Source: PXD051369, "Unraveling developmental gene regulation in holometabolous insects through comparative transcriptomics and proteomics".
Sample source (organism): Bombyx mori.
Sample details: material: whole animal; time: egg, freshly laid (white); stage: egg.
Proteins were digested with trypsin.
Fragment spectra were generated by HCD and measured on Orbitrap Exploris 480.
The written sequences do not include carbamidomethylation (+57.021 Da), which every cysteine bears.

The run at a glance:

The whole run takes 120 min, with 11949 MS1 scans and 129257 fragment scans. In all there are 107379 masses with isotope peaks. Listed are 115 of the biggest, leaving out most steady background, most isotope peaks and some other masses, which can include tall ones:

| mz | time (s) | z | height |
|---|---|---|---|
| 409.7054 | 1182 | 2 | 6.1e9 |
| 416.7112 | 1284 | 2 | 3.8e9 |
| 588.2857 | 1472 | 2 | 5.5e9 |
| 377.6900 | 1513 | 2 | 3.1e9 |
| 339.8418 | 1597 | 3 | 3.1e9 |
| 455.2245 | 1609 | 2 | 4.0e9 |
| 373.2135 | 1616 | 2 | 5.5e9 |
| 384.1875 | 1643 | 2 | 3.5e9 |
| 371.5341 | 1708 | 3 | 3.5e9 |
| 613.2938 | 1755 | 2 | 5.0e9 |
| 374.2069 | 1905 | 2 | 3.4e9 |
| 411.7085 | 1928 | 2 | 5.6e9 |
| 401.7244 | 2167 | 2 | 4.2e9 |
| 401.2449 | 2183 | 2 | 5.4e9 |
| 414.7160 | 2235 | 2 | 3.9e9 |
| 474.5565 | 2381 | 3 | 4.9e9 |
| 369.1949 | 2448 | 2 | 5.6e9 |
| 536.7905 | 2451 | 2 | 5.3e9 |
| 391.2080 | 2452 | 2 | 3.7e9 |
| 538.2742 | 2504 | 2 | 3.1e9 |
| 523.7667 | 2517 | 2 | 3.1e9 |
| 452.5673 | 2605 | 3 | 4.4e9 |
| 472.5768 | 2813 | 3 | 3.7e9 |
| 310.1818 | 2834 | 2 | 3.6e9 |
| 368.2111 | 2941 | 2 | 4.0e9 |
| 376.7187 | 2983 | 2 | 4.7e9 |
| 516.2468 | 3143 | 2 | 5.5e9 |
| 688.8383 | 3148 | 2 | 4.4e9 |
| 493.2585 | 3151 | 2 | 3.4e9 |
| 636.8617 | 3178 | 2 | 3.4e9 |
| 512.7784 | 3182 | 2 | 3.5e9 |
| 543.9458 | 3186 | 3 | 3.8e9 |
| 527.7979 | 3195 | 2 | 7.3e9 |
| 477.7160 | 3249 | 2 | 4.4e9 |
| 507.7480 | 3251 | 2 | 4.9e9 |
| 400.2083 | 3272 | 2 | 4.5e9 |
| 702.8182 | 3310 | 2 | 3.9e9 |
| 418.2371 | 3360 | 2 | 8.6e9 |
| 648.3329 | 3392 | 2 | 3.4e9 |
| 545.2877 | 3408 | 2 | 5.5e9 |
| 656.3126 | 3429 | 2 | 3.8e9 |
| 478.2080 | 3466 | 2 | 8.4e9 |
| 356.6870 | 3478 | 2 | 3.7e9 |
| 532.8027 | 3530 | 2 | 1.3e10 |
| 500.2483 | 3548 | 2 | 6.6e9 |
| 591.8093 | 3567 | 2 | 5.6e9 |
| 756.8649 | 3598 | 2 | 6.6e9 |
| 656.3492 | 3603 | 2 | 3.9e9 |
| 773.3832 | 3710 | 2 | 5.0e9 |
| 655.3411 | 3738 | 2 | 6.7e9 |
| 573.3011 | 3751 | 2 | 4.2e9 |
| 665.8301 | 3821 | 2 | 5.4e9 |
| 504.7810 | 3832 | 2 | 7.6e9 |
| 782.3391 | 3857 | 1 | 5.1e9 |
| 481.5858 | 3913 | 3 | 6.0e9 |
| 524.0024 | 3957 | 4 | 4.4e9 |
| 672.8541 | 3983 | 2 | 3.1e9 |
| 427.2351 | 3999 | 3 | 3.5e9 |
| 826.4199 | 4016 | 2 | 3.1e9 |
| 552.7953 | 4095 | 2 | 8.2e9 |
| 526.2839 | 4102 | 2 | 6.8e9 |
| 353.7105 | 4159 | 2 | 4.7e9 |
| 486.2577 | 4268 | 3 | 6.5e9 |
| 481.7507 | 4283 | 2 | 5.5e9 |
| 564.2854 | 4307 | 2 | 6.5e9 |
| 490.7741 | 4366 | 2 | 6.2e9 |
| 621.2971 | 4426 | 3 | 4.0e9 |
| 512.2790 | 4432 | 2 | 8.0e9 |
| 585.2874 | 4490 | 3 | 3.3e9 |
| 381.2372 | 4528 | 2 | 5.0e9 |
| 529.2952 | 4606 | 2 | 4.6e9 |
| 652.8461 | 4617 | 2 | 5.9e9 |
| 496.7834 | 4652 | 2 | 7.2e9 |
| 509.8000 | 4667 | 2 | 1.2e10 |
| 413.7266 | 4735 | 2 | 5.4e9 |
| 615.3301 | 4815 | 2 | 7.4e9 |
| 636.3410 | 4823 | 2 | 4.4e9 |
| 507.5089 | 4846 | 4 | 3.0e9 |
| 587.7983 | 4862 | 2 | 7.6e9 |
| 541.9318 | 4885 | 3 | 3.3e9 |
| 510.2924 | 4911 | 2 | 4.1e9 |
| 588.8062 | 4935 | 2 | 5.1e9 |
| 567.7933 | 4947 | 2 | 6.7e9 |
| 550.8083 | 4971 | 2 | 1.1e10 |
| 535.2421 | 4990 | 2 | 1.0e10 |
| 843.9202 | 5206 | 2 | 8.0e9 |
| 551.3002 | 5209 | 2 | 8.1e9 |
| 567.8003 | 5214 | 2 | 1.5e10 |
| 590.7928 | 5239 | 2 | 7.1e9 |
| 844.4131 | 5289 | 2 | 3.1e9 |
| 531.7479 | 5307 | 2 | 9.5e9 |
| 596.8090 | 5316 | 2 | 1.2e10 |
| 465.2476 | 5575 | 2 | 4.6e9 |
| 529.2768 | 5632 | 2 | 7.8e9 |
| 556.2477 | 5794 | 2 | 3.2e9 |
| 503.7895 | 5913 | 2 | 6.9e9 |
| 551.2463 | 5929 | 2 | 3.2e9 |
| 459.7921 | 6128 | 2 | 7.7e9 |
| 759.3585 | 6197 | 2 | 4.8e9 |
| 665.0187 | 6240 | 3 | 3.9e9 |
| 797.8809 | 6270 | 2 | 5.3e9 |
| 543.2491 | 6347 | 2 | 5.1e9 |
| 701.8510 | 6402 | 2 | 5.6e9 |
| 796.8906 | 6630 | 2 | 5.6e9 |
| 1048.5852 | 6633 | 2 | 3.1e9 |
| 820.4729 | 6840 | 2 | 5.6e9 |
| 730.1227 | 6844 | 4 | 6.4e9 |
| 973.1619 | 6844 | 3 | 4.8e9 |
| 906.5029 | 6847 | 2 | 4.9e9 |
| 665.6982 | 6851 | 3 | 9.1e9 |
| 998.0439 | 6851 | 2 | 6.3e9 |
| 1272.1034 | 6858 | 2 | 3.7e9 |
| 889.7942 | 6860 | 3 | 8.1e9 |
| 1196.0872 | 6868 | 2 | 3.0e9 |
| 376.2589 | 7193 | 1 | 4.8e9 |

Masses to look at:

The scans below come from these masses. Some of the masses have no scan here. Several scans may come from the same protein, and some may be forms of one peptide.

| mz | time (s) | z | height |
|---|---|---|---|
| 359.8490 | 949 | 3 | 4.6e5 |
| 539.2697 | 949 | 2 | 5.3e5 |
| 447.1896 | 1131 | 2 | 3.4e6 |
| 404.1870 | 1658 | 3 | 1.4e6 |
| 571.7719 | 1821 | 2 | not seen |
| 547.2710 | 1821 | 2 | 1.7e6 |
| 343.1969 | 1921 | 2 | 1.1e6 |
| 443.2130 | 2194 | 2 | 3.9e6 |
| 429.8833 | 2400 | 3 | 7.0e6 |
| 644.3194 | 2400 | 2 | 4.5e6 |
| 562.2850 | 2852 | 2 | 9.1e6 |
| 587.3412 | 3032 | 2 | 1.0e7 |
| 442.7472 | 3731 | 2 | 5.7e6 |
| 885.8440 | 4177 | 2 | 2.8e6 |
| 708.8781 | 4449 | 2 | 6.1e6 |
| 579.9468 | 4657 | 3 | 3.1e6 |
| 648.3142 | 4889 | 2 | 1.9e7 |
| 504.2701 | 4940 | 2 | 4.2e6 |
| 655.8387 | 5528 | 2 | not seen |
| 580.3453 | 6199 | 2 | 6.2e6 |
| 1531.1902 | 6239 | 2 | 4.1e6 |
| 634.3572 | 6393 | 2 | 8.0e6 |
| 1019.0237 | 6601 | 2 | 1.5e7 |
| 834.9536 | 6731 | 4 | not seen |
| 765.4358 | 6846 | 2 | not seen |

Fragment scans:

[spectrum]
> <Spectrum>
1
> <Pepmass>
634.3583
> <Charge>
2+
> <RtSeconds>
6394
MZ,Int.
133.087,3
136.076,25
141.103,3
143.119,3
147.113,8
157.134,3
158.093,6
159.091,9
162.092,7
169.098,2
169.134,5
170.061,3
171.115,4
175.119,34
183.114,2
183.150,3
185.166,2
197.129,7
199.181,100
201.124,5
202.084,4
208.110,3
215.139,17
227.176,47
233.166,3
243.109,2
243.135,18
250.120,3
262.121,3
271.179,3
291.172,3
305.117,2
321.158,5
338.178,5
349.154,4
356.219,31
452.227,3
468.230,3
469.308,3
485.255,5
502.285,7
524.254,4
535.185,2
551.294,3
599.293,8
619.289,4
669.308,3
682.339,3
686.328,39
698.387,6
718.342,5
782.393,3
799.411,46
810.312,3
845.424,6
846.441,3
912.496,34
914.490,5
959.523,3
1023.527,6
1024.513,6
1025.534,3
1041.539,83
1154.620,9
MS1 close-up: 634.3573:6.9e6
Peak identities:
175.119	y1
485.255	y3
599.293	y4
686.328	y5
799.411	y6
912.496	y7
1041.539	y8
1154.620	y9
227.176	b2
356.219	b3
469.308	b4
158.093	y1-NH3
321.158	y2-NH3
468.230	y3-NH3
1023.527	y8-H2O
1024.513	y8-NH3
199.181	a2
183.114	int(LS-H2O)
201.124	int(LS)
202.084	int(SN)
215.139	int(IE-CO)
243.135	int(IE)
262.121	int(NF)
349.154	int(SNF)
136.076	immonium Y
Interpretation: IIEILSNFYR
Estimated confidence: 99%
From: DNA ligase (A0A8R2R6P1)

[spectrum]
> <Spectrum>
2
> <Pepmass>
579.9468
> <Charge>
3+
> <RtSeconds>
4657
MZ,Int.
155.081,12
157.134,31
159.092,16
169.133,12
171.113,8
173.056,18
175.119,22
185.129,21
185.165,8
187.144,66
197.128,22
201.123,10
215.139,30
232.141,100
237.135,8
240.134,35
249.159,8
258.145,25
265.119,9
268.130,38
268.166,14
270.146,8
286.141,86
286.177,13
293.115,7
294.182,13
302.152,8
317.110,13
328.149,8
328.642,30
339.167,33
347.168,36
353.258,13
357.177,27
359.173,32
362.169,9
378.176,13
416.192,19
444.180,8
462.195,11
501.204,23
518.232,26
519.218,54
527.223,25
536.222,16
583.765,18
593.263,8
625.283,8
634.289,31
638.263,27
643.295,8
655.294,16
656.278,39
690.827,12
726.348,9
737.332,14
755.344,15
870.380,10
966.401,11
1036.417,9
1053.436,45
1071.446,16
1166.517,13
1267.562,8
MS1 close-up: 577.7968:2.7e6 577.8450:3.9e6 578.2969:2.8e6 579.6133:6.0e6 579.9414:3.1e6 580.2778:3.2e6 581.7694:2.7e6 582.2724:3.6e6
Peak identities: -
Interpretation: unassigned

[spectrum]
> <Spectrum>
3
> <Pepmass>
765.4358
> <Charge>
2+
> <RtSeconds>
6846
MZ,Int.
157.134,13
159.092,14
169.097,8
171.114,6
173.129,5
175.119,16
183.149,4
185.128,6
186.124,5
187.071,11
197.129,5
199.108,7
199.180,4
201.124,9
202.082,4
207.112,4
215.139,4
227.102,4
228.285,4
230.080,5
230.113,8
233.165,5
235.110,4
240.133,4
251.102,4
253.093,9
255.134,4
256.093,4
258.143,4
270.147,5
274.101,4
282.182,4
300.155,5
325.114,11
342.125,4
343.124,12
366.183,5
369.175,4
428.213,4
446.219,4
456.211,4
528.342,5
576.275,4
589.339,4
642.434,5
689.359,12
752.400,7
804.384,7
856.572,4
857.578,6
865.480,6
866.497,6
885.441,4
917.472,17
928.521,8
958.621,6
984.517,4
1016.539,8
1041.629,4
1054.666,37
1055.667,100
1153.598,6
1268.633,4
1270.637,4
Peak identities:
175.119	y1
642.434	y5
856.572	y7
1054.666	y9
187.071	b2
274.101	b3
256.093	b3-H2O
343.124	b4-H2O
456.211	b5-H2O
857.578	y7 13C
1055.667	y9 13C
Interpretation: ADSSLPTTLLQILR with an M+2 precursor
Estimated confidence: 70%
Runners-up: anything else [30%]
From: Fumarylacetoacetate hydrolase isoform B (Q2F600), if the peptide is right

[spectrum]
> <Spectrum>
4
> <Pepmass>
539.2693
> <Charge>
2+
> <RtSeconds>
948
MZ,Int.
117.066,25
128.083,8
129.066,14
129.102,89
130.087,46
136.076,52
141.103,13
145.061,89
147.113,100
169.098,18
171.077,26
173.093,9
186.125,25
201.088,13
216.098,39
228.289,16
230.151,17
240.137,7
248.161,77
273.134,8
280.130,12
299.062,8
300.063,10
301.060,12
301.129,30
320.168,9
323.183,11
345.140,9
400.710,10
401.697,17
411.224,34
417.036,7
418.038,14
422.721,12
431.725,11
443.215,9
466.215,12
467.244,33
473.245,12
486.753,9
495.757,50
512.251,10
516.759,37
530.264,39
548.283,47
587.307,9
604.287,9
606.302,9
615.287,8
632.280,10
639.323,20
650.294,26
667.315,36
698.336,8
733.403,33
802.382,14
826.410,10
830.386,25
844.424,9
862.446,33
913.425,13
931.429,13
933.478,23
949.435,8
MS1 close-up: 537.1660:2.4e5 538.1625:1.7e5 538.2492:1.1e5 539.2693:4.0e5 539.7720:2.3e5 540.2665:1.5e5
Peak identities:
147.113	y1
248.161	y2
411.224	y3
548.283	y4
862.446	y7
431.725	y7^2
216.098	b2
667.315	b6
830.386	b7
931.429	b8
466.215	b8^2
129.102	y1-H2O
130.087	y1-NH3
230.151	y2-H2O
844.424	y7-H2O
422.721	y7-H2O^2
473.245	y8-H2O^2
512.251	b5-H2O
650.294	b6-NH3
913.425	b8-H2O
639.323	a6
802.382	a7
273.134	int(HY-CO)
301.129	int(HY)
136.076	immonium Y
Interpretation: NTNISHYTK
Estimated confidence: 98%
From: Uncharacterized protein (A0A8R2HRL7)

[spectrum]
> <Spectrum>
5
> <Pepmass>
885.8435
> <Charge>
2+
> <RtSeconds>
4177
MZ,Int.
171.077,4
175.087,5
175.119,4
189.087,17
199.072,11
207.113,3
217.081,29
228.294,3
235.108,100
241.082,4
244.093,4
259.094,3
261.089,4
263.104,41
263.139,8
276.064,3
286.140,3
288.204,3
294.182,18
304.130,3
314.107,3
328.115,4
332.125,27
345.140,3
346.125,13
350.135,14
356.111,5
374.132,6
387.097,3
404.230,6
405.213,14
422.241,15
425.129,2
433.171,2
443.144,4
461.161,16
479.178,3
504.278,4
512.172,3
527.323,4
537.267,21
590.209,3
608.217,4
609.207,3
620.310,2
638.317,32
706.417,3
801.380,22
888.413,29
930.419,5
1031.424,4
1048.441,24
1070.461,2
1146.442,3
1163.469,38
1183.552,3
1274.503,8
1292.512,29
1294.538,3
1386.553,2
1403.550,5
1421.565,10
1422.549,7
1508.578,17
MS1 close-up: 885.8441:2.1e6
Peak identities:
294.182	y2
422.241	y3
537.267	y4
638.317	y5
801.380	y6
888.413	y7
1048.441	y8
1163.469	y9
1292.512	y10
1421.565	y11
1508.578	y12
263.104	b2
350.135	b3
479.178	b4
608.217	b5
404.230	y3-H2O
405.213	y3-NH3
620.310	y5-H2O
1031.424	y8-NH3
1146.442	y9-NH3
1274.503	y10-H2O
1403.550	y11-H2O
332.125	b3-H2O
590.209	b5-H2O
235.108	a2
189.087	int(SE-CO)
199.072	int(SE-H2O)
217.081	int(SE)
241.082	int(EE-H2O)
244.093	int(DQ)
259.094	int(EE)
276.064	int(DC)
328.115	int(SEE-H2O)
345.140	int(TDQ)
346.125	int(SEE)
Interpretation: DFSEEDCSYTDQFK
Estimated confidence: 99%
From: Lipocalin/cytosolic fatty-acid binding domain-containing protein (A0A8R2R486)

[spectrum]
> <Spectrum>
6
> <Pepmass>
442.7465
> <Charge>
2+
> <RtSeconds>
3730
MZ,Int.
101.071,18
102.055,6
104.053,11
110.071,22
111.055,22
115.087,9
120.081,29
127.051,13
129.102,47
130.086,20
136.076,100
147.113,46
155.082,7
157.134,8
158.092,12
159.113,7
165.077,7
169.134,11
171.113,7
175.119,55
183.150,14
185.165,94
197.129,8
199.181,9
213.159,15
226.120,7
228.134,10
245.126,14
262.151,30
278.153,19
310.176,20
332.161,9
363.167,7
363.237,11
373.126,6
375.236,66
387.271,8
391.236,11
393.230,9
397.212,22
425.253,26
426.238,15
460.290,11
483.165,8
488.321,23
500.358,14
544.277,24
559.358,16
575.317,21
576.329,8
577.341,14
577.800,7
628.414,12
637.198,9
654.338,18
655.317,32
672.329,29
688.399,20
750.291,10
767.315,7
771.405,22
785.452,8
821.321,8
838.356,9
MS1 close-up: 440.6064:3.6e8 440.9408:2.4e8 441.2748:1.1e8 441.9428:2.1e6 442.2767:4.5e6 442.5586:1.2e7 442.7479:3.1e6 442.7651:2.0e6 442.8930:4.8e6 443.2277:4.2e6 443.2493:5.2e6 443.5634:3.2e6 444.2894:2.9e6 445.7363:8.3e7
Peak identities:
147.113	y1
310.176	y2
397.212	y3
544.277	y4
672.329	y5
771.405	y6
213.159	b2
575.317	b5
129.102	y1-H2O
130.086	y1-NH3
655.317	y5-NH3
185.165	a2
363.167	int(QFS)
101.071	immonium Q
120.081	immonium F
136.076	immonium Y
Interpretation: LVQFSYK
Estimated confidence: 99%
From: Fumarylacetoacetate hydrolase isoform B (Q2F600)

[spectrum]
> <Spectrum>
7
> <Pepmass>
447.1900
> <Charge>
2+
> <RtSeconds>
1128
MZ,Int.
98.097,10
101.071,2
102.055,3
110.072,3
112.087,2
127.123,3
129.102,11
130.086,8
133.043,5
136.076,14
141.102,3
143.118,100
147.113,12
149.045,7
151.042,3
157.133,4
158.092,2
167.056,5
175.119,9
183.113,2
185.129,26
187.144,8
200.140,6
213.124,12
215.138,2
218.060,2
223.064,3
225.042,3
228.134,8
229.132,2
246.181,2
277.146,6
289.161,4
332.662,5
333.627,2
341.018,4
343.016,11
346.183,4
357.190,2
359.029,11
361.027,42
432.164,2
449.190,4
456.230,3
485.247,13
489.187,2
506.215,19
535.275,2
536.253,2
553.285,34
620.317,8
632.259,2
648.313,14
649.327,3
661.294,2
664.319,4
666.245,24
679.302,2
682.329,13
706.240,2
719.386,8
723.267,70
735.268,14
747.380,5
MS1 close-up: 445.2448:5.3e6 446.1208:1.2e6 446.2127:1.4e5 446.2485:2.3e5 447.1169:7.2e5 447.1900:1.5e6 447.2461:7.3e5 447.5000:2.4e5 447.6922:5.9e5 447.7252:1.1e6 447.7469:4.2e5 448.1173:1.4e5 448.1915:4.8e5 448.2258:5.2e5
Peak identities:
175.119	y1
289.161	y3
449.190	y4
506.215	y5
666.245	y6
333.627	y6^2
723.267	y7
228.134	b3
158.092	y1-NH3
432.164	y4-NH3
489.187	y5-NH3
706.240	y7-NH3
143.118	a2
200.140	a3
218.060	int(GC)
112.087	immonium R-NH3
133.043	immonium C(cam)
Interpretation: GIGCGCGGR
Estimated confidence: 99%
From: Chorion early B (BmGho-20, A0A0K2S3H6)

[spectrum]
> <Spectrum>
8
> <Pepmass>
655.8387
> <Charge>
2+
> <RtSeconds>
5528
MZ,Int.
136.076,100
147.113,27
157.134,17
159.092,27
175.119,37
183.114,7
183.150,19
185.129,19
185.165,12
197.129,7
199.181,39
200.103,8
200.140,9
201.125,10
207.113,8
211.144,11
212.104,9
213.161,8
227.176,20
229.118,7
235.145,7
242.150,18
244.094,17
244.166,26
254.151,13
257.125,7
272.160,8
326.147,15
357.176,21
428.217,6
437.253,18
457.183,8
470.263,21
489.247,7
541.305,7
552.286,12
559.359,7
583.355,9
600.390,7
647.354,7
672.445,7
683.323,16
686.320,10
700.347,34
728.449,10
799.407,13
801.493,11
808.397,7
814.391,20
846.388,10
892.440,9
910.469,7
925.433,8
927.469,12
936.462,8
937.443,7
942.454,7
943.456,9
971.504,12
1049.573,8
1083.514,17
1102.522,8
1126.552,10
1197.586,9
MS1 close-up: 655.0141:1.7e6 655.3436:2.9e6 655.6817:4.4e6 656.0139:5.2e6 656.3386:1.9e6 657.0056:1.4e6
Peak identities:
147.113	y1
892.440	y8
1126.552	y10
1197.586	y11
185.129	b2
272.160	b3
254.151	b3-H2O
157.134	a2
244.166	a3
Interpretation: IASFDMDGTLIK
Estimated confidence: 80%
Runners-up: anything else [20%]
From: PNK FHA domain-containing protein (A0A8R1WKR3), if the peptide is right

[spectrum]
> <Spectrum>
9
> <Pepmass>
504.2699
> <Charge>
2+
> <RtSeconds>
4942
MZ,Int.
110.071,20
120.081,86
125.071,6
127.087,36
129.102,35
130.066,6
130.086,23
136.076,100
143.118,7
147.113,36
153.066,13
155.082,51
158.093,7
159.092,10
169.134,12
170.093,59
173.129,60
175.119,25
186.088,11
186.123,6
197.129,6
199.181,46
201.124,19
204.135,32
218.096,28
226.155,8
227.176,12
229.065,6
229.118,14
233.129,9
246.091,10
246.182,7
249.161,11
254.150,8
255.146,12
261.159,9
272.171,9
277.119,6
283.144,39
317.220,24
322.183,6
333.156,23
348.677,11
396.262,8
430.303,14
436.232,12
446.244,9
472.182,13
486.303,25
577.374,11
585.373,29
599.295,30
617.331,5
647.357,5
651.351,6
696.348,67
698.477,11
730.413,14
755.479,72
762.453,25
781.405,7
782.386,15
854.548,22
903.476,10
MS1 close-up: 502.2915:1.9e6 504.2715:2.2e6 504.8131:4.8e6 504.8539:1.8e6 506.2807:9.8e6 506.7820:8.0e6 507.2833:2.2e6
Peak identities:
147.113	y1
204.135	y2
317.220	y3
430.303	y4
577.374	y5
762.453	y7
246.091	b2
129.102	y1-H2O
130.086	y1-NH3
186.123	y2-H2O
229.065	b2-NH3
218.096	a2
333.156	int(GQF)
446.244	int(GQFL)
120.081	immonium F
Interpretation: NMGQFLLGK
Estimated confidence: 99%
From: Fumarylacetoacetate hydrolase isoform B (Q2F600)

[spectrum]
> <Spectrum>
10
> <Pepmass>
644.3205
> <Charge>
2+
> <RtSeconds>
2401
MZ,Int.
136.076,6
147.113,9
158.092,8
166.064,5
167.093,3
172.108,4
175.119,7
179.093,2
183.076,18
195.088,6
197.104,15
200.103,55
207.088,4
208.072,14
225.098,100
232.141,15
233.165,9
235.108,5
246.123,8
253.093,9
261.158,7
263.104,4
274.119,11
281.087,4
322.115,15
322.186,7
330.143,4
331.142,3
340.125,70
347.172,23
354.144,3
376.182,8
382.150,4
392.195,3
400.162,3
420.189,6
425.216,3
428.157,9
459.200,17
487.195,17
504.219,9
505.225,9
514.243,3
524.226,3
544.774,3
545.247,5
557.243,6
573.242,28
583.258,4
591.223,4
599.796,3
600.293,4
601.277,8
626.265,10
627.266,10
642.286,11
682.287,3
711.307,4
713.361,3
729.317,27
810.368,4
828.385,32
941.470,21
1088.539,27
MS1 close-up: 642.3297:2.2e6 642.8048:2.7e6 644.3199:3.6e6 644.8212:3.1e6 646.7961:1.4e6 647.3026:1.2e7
Peak identities:
147.113	y1
376.182	y4
505.225	y5
642.286	y6
729.317	y7
828.385	y8
941.470	y9
1088.539	y10
544.774	y10^2
200.103	b2
347.172	b3
711.307	y7-H2O
810.368	y8-H2O
599.796	y11-H2O^2
600.293	y11-NH3^2
183.076	b2-NH3
330.143	b3-NH3
172.108	a2
354.144	int(SHE)
Interpretation: AQFIVSHEGGDK
Estimated confidence: 99%
From: Lipocalin/cytosolic fatty-acid binding domain-containing protein (A0A8R2R486)

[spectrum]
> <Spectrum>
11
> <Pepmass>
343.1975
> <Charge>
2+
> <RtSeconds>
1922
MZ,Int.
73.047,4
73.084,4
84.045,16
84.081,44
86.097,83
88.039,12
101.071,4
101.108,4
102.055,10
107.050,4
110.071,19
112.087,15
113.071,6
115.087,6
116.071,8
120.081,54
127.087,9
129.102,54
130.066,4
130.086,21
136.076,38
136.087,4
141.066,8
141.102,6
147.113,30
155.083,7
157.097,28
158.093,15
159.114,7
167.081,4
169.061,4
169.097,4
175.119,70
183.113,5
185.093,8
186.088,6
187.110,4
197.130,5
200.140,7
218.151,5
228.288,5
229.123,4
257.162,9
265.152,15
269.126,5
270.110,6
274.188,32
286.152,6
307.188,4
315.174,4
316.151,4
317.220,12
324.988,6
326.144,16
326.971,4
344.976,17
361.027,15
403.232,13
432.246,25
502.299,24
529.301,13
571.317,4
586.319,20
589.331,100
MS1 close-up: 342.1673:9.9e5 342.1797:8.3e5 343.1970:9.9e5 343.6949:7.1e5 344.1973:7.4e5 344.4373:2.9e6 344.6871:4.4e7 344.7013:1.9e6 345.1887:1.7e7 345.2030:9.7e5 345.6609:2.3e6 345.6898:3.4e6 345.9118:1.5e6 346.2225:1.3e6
Peak identities:
147.113	y1
317.220	y3
432.246	y4
529.301	y5
265.152	y5^2
586.319	y6
157.097	b2
130.086	y1-NH3
129.102	a2
270.110	int(GPN(+0.98))
84.081	immonium K-NH3
86.097	immonium L/I
101.108	immonium K
Interpretation: VGPN(+0.98)GIK
Estimated confidence: 99%
From: Myeloid leukemia factor (A0A8R2M4X6)

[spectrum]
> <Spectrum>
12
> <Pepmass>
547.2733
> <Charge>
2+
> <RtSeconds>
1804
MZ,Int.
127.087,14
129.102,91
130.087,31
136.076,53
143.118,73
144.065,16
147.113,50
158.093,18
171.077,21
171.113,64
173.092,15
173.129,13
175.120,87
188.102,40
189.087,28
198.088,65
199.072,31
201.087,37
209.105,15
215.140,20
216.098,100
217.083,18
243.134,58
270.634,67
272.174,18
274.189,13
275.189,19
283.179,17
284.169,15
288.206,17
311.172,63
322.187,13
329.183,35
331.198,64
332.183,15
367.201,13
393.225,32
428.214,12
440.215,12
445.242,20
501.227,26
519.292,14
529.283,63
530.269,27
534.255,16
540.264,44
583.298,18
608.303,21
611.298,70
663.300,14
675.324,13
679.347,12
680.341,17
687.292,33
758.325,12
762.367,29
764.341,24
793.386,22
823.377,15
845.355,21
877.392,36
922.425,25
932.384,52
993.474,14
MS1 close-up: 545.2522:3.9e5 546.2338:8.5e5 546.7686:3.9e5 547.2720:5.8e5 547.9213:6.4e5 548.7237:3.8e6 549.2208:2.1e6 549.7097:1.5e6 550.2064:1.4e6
Peak identities:
147.113	y1
331.198	y3
445.242	y4
608.303	y5
679.347	y6
793.386	y7
922.425	y8
993.474	y9
171.113	b2
129.102	y1-H2O
130.087	y1-NH3
428.214	y4-NH3
143.118	a2
136.076	immonium Y
Interpretation: VAENAYNPSK with an M+1 precursor
Estimated confidence: 99%
From: DNA ligase (A0A8R2R6P1)

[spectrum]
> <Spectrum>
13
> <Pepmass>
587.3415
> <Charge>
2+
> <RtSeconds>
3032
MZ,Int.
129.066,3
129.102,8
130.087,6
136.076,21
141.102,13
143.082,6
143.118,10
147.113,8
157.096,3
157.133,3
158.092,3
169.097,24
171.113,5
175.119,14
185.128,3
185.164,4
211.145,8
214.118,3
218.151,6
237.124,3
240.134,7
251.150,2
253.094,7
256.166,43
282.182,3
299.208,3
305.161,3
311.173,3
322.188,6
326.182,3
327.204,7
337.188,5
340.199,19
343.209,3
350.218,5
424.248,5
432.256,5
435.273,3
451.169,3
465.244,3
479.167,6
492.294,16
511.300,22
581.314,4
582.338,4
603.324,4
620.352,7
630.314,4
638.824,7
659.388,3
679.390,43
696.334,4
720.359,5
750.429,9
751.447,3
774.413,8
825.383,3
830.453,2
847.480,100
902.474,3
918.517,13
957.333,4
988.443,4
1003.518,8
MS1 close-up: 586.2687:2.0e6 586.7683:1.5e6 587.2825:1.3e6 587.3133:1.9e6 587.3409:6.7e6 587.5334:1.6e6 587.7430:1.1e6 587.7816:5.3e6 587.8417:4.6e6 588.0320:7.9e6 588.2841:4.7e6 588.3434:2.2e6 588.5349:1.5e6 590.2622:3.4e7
Peak identities:
175.119	y1
343.209	y3
511.300	y5
582.338	y6
679.390	y7
340.199	y7^2
750.429	y8
847.480	y9
918.517	y10
143.082	b2
256.166	b3
327.204	b4
158.092	y1-NH3
326.182	y3-NH3
830.453	y9-NH3
299.208	a4
141.102	int(AP-CO)
157.133	int(AI-CO)
169.097	int(AP)
185.128	int(AI)
240.134	int(APA)
282.182	int(IAP)
337.188	int(APAP)
Interpretation: AAIAPAPAPAPAR
Estimated confidence: 99%
From: Myeloid leukemia factor (A0A8R2M4X6)

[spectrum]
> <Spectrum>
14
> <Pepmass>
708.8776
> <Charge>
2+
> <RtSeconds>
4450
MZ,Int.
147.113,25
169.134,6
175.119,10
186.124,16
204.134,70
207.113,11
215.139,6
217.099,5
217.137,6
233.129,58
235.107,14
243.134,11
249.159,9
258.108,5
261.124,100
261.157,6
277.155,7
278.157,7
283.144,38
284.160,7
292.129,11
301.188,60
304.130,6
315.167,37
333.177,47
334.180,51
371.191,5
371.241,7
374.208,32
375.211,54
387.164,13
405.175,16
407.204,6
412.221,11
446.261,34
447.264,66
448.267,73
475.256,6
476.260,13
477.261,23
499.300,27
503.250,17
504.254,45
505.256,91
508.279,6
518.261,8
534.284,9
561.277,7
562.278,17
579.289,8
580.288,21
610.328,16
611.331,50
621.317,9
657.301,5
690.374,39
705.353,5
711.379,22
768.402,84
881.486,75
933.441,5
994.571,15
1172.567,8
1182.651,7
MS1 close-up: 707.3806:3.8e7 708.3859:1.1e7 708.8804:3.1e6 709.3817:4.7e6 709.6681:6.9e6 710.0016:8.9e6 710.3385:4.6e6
Peak identities:
175.119	y1
371.241	y3
499.300	y4
711.379	y6
768.402	y7
881.486	y8
994.571	y9
1182.651	y11
235.107	b2
217.099	b2-H2O
304.130	b3-H2O
405.175	b4-H2O
518.261	b5-H2O
207.113	a2
Interpretation: FSSTIIGPDQPVR
Estimated confidence: 99%
From: Fumarylacetoacetate hydrolase isoform B (Q2F600)

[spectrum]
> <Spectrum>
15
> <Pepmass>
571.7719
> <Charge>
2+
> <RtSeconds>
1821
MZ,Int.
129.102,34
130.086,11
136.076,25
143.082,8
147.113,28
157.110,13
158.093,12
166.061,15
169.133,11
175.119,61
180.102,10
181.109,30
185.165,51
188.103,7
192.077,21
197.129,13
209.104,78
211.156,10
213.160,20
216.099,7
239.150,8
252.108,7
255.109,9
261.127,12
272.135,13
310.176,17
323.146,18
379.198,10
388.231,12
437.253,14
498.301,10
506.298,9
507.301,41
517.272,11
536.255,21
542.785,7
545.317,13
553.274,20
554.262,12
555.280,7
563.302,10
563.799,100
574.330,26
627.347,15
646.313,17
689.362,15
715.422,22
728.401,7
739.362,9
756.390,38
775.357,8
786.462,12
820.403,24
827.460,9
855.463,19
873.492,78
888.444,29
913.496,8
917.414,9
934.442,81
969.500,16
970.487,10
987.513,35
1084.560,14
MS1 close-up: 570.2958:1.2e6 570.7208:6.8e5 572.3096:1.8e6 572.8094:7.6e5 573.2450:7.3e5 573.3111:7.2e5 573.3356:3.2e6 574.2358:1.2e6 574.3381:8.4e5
Peak identities:
175.119	y1
574.330	y5
689.362	y6
820.403	y7
934.442	y8
536.255	y9^2
209.104	b2
323.146	b3
157.110	y1-H2O
158.093	y1-NH3
917.414	y8-NH3
181.109	a2
Interpretation: AHNMDSLAQR
Estimated confidence: 99%
From: Uncharacterized protein (A0A8R2M5H8)
Probably co-isolated: RVIEEEVNR [z=2] - y3 388.231, b4 498.301, y4 517.272, b5 627.347, y5 646.313, b6 756.390, y6 775.357, b7 855.463, y7 888.444, b8 969.500, y8 987.513

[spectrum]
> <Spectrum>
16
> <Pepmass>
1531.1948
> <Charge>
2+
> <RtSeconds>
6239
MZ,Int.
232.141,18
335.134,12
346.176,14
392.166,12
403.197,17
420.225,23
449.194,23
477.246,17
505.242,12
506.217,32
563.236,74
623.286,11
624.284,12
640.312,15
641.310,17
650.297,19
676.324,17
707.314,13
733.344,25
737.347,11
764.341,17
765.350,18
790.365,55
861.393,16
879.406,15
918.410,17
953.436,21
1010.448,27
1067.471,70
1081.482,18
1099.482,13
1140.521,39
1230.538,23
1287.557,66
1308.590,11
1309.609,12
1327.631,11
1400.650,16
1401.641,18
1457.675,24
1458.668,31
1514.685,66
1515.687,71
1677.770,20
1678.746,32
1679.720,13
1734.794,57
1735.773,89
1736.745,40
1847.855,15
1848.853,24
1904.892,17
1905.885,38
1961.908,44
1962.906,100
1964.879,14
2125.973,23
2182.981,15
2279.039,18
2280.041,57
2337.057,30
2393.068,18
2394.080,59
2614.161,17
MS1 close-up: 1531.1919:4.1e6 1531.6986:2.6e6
Peak identities:
232.141	y2
392.166	y3
449.194	y4
506.217	y5
563.236	y6
676.324	y7
733.344	y8
790.365	y9
953.436	y10
1010.448	y11
1067.471	y12
1230.538	y13
1287.557	y14
1400.650	y15
1457.675	y16
1514.685	y17
1677.770	y18
1734.794	y19
1847.855	y20
1904.892	y21
1961.908	y22
2279.039	y25
2393.068	y27
335.134	b4
505.242	b6
879.406	b10
1099.482	b12
650.297	b7-H2O
707.314	b8-H2O
764.341	b9-H2O
861.393	b10-H2O
918.410	b11-H2O
1081.482	b12-H2O
1308.590	b15-H2O
477.246	a6
765.350	b9-H2O 13C
1401.641	y15 13C
1458.668	y16 13C
1515.687	y17 13C
1848.853	y20 13C
1905.885	y21 13C
1962.906	y22 13C
2280.041	y25 13C
2394.080	y27 13C
Interpretation: GYGGLGYGGPGYGGLGYGGLGYGGYGGLGGGCGR with an M+1 precursor
Estimated confidence: 99%
From: Chorion early B (BmGho-20, A0A0K2S3H6)

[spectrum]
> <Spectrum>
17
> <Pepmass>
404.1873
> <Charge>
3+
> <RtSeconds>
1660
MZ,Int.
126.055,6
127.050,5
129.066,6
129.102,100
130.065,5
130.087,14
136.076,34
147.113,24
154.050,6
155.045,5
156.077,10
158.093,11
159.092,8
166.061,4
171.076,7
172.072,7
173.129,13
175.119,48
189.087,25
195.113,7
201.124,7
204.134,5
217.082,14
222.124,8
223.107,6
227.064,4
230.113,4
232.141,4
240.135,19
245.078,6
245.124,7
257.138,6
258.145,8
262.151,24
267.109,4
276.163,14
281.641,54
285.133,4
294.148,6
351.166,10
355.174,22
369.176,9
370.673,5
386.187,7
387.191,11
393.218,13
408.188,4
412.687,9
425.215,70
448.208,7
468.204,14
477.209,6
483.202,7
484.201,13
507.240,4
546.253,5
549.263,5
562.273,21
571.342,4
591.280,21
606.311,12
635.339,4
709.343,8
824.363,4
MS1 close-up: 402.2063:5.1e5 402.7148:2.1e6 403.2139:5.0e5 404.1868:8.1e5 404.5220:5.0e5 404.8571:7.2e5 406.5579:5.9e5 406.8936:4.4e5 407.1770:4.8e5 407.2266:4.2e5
Peak identities:
175.119	y1
262.151	y2
425.215	y3
562.273	y4
281.641	y4^2
709.343	y5
355.174	y5^2
824.363	y6
412.687	y6^2
477.209	y7^2
258.145	b2
387.191	b3
158.093	y1-NH3
245.124	y2-NH3
408.188	y3-NH3
468.204	y7-H2O^2
240.135	b2-H2O
369.176	b3-H2O
484.201	b4-H2O
217.082	int(ED-CO)
227.064	int(ED-H2O)
245.078	int(ED)
257.138	int(FH-CO)
285.133	int(FH)
136.076	immonium Y
Interpretation: EKEDFHYSR
Estimated confidence: 99%
From: Uncharacterized protein (A0A8R2M5H8)

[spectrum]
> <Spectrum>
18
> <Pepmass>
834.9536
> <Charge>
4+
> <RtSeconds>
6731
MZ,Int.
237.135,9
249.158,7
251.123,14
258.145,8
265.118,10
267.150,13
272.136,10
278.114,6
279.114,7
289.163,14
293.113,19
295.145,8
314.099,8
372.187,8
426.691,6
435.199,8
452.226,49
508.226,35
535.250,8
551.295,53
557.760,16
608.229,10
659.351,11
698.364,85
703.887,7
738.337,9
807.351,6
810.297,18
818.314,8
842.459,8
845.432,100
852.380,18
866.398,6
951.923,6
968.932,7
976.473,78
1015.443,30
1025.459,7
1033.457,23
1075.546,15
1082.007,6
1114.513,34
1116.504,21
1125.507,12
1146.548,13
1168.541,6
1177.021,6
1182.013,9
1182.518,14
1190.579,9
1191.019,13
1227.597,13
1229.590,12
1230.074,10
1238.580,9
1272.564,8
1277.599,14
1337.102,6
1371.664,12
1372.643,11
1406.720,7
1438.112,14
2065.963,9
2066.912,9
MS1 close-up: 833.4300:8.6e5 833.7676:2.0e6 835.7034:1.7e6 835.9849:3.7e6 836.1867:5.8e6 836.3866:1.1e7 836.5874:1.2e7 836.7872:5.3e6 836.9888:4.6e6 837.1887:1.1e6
Peak identities: -
Interpretation: no reliable match

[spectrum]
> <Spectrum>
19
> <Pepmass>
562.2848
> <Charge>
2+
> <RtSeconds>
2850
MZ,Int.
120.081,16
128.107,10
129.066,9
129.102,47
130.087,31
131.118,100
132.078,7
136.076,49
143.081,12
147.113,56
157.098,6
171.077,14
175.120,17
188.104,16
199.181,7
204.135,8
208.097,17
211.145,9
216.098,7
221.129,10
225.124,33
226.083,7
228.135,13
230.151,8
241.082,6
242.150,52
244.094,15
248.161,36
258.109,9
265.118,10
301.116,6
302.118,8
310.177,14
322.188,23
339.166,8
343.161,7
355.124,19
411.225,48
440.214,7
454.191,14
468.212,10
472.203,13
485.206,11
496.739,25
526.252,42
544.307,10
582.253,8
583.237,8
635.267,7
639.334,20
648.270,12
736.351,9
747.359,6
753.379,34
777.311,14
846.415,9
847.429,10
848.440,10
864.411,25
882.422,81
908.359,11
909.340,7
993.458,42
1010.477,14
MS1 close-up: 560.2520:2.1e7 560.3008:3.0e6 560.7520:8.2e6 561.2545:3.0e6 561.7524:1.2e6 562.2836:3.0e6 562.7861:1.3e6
Peak identities:
147.113	y1
248.161	y2
411.225	y3
526.252	y4
639.334	y5
753.379	y6
882.422	y7
1010.477	y8
242.150	b2
129.102	y1-H2O
130.087	y1-NH3
230.151	y2-H2O
736.351	y6-NH3
864.411	y7-H2O
993.458	y8-NH3
496.739	y8-H2O^2
225.124	b2-NH3
468.212	b4-NH3
216.098	int(EN-CO)
226.083	int(EN-H2O)
228.135	int(NL)
244.094	int(EN)
258.109	int(QE)
265.118	int(YT)
343.161	int(NLD)
472.203	int(ENLD)
136.076	immonium Y
Interpretation: LQENLDYTK
Estimated confidence: 99%
From: Lipocalin/cytosolic fatty-acid binding domain-containing protein (A0A8R2R486)

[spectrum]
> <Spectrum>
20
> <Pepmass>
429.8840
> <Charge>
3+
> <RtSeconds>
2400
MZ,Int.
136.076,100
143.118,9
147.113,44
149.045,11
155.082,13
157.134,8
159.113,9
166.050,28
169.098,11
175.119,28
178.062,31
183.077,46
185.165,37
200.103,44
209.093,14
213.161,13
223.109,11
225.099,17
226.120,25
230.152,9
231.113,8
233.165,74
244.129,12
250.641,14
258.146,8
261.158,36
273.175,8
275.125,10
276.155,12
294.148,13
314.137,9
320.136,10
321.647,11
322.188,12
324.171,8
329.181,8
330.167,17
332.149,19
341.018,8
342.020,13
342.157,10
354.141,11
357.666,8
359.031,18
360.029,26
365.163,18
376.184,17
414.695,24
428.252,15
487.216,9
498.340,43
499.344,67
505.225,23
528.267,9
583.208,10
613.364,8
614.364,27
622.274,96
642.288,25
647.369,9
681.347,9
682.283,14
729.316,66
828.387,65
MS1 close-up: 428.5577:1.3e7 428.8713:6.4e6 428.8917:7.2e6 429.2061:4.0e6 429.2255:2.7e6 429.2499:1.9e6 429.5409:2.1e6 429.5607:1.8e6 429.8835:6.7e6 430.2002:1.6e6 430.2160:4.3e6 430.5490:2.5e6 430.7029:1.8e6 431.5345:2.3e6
The same neutral mass as scan 10, at another charge and at about the same time. The peaks in common include that scan's b2, y1, y4, y5, y6, y7 and y8.
Peak identities:
147.113	y1
376.184	y4
505.225	y5
642.288	y6
321.647	y6^2
729.316	y7
365.163	y7^2
828.387	y8
414.695	y8^2
200.103	b2
244.129	y2-H2O
487.216	y5-H2O
183.077	b2-NH3
354.141	int(SHE)
Interpretation: AQFIVSHEGGDK
Estimated confidence: 99%
From: Lipocalin/cytosolic fatty-acid binding domain-containing protein (A0A8R2R486)

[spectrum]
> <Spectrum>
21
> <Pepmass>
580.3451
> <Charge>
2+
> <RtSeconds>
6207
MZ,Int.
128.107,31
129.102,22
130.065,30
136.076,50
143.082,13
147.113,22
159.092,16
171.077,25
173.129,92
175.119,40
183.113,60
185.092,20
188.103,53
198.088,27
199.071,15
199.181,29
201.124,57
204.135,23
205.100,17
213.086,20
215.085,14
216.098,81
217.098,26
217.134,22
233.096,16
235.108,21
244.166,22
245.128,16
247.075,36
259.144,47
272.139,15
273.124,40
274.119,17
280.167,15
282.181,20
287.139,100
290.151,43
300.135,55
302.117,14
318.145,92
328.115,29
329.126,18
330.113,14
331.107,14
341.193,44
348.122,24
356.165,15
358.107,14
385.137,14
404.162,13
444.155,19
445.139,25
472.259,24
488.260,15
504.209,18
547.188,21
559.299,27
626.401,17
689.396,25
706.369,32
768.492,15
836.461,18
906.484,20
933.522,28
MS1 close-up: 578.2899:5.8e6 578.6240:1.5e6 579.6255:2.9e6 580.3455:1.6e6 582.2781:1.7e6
Peak identities:
175.119	y1
689.396	y6
836.461	y7
933.522	y8
245.128	y2-NH3
199.181	a2
Interpretation: LLPFQVLSSR
Estimated confidence: 90%
From: DNA ligase (A0A8R2R6P1)
Probably co-isolated: VTVPDDGFSLFAFHGK [z=3] - y1 147.113, b2 201.124, y2 204.135, y3 341.193, y4 488.260, y5 559.299, y6 706.369, y8 906.484

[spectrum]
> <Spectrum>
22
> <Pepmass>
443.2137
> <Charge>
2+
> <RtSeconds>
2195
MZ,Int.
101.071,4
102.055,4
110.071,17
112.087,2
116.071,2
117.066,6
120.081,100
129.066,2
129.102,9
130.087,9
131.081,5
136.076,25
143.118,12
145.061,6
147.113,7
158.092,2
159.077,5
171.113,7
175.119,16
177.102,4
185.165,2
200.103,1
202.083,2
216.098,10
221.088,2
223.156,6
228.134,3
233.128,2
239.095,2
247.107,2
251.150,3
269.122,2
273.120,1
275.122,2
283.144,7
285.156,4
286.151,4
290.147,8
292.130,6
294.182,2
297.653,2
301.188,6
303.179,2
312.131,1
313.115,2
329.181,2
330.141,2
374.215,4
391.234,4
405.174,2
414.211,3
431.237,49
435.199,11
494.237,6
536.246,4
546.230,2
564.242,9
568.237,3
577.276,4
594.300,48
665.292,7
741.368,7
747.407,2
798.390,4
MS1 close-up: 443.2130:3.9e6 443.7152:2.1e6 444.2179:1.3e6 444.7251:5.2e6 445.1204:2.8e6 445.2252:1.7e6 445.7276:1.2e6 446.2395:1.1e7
Peak identities:
175.119	y1
303.179	y2
374.215	y3
431.237	y4
594.300	y5
297.653	y5^2
741.368	y6
798.390	y7
145.061	b2
292.130	b3
158.092	y1-NH3
286.151	y2-NH3
414.211	y4-NH3
577.276	y5-NH3
117.066	a2
129.066	int(GA)
200.103	int(AQ)
101.071	immonium Q
112.087	immonium R-NH3
120.081	immonium F
136.076	immonium Y
Interpretation: SGFYGAQR
Estimated confidence: 99%
From: Uncharacterized protein (A0A8R2M5H8)
Probably co-isolated: RYDEPPYDDR [z=3] - y2 290.147, y3 405.174, b3 435.199, b4 564.242, y4 568.237, y5 665.292

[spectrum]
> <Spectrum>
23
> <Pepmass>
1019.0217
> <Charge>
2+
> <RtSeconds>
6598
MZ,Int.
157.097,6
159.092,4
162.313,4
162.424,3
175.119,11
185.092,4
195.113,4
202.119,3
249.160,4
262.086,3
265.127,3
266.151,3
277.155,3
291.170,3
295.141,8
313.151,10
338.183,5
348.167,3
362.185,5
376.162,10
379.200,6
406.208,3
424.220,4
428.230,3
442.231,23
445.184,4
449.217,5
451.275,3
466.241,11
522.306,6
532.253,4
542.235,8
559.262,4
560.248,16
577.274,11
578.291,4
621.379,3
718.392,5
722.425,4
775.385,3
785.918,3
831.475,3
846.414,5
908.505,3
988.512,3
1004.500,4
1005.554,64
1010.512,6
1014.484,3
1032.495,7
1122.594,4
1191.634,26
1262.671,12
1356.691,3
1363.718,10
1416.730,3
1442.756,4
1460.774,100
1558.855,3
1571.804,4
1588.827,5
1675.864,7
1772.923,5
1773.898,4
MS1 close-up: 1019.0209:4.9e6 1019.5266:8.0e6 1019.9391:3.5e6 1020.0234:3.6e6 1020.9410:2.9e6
Peak identities: -
Interpretation: unassigned

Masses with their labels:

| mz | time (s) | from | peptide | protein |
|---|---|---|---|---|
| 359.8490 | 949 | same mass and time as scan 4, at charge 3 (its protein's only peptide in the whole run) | NTNISHYTK | Uncharacterized protein (A0A8R2HRL7) (rests on one peptide) |
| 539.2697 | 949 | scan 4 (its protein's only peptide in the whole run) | NTNISHYTK | Uncharacterized protein (A0A8R2HRL7) (rests on one peptide) |
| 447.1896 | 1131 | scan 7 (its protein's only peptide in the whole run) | GIGCGCGGR | BmGho-20 (rests on one peptide) |
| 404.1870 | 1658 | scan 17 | EKEDFHYSR | Uncharacterized protein (A0A8R2M5H8) |
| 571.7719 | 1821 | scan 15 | AHNMDSLAQR | Uncharacterized protein (A0A8R2M5H8) |
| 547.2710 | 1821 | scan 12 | VAENAYNPSK with an M+1 precursor | DNA ligase (A0A8R2R6P1) |
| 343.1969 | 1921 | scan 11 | VGPN(+0.98)GIK | Myeloid leukemia factor (A0A8R2M4X6) |
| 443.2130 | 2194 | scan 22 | SGFYGAQR | Uncharacterized protein (A0A8R2M5H8) |
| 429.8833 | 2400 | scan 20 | AQFIVSHEGGDK | Lipocalin/cytosolic fatty-acid binding domain-containing protein (A0A8R2R486) |
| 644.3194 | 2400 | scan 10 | AQFIVSHEGGDK | Lipocalin/cytosolic fatty-acid binding domain-containing protein (A0A8R2R486) |
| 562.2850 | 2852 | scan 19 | LQENLDYTK | Lipocalin/cytosolic fatty-acid binding domain-containing protein (A0A8R2R486) |
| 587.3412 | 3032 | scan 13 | AAIAPAPAPAPAR | Myeloid leukemia factor (A0A8R2M4X6) |
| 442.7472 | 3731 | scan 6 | LVQFSYK | Fumarylacetoacetate hydrolase isoform B (Q2F600) |
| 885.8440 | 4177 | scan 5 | DFSEEDCSYTDQFK | Lipocalin/cytosolic fatty-acid binding domain-containing protein (A0A8R2R486) |
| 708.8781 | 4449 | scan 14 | FSSTIIGPDQPVR | Fumarylacetoacetate hydrolase isoform B (Q2F600) |
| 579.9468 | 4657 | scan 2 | unassigned | - |
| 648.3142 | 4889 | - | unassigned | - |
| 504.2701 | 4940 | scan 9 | NMGQFLLGK | Fumarylacetoacetate hydrolase isoform B (Q2F600) |
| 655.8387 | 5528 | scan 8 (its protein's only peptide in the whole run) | IASFDMDGTLIK (uncertain) | PNK FHA domain-containing protein (A0A8R1WKR3), if the peptide is right (rests on one peptide) |
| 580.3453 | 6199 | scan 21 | LLPFQVLSSR | DNA ligase (A0A8R2R6P1) |
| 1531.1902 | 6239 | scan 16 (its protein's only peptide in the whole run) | GYGGLGYGGPGYGGLGYGGLGYGGYGGLGGGCGR with an M+1 precursor | BmGho-20 (rests on one peptide) |
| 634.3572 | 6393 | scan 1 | IIEILSNFYR | DNA ligase (A0A8R2R6P1) |
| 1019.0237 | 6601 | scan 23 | unassigned | - |
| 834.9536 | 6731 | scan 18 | unassigned | - |
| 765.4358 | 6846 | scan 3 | ADSSLPTTLLQILR with an M+2 precursor (uncertain) | Fumarylacetoacetate hydrolase isoform B (Q2F600), if the peptide is right |

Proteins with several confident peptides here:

- Scans 1, 12 and 21: 3 peptides of DNA ligase (A0A8R2R6P1). These scans cover residues 222-231, 269-278 and 597-606 of its 885 residues.
- Scans 5, 10, 19 and 20: 3 peptides of Lipocalin/cytosolic fatty-acid binding domain-containing protein (A0A8R2R486). These scans cover residues 29-37, 103-114 and 189-202 of its 211 residues.
- Scans 6, 9 and 14: 3 peptides of Fumarylacetoacetate hydrolase isoform B (Q2F600). These scans cover residues 45-51, 149-161 and 245-253 of its 360 residues. Scan 3 may belong here too.
- Scans 7 and 16: 2 peptides of Chorion early B (BmGho-20, A0A0K2S3H6). These scans cover residues 20-62 of its 173 residues.
- Scans 11 and 13: 2 peptides of Myeloid leukemia factor (A0A8R2M4X6). These scans cover residues 113-119 and 193-205 of its 271 residues.
- Scans 15, 17 and 22: 3 peptides of Uncharacterized protein (A0A8R2M5H8). These scans cover residues 23-31, 40-47 and 57-66 of its 1151 residues.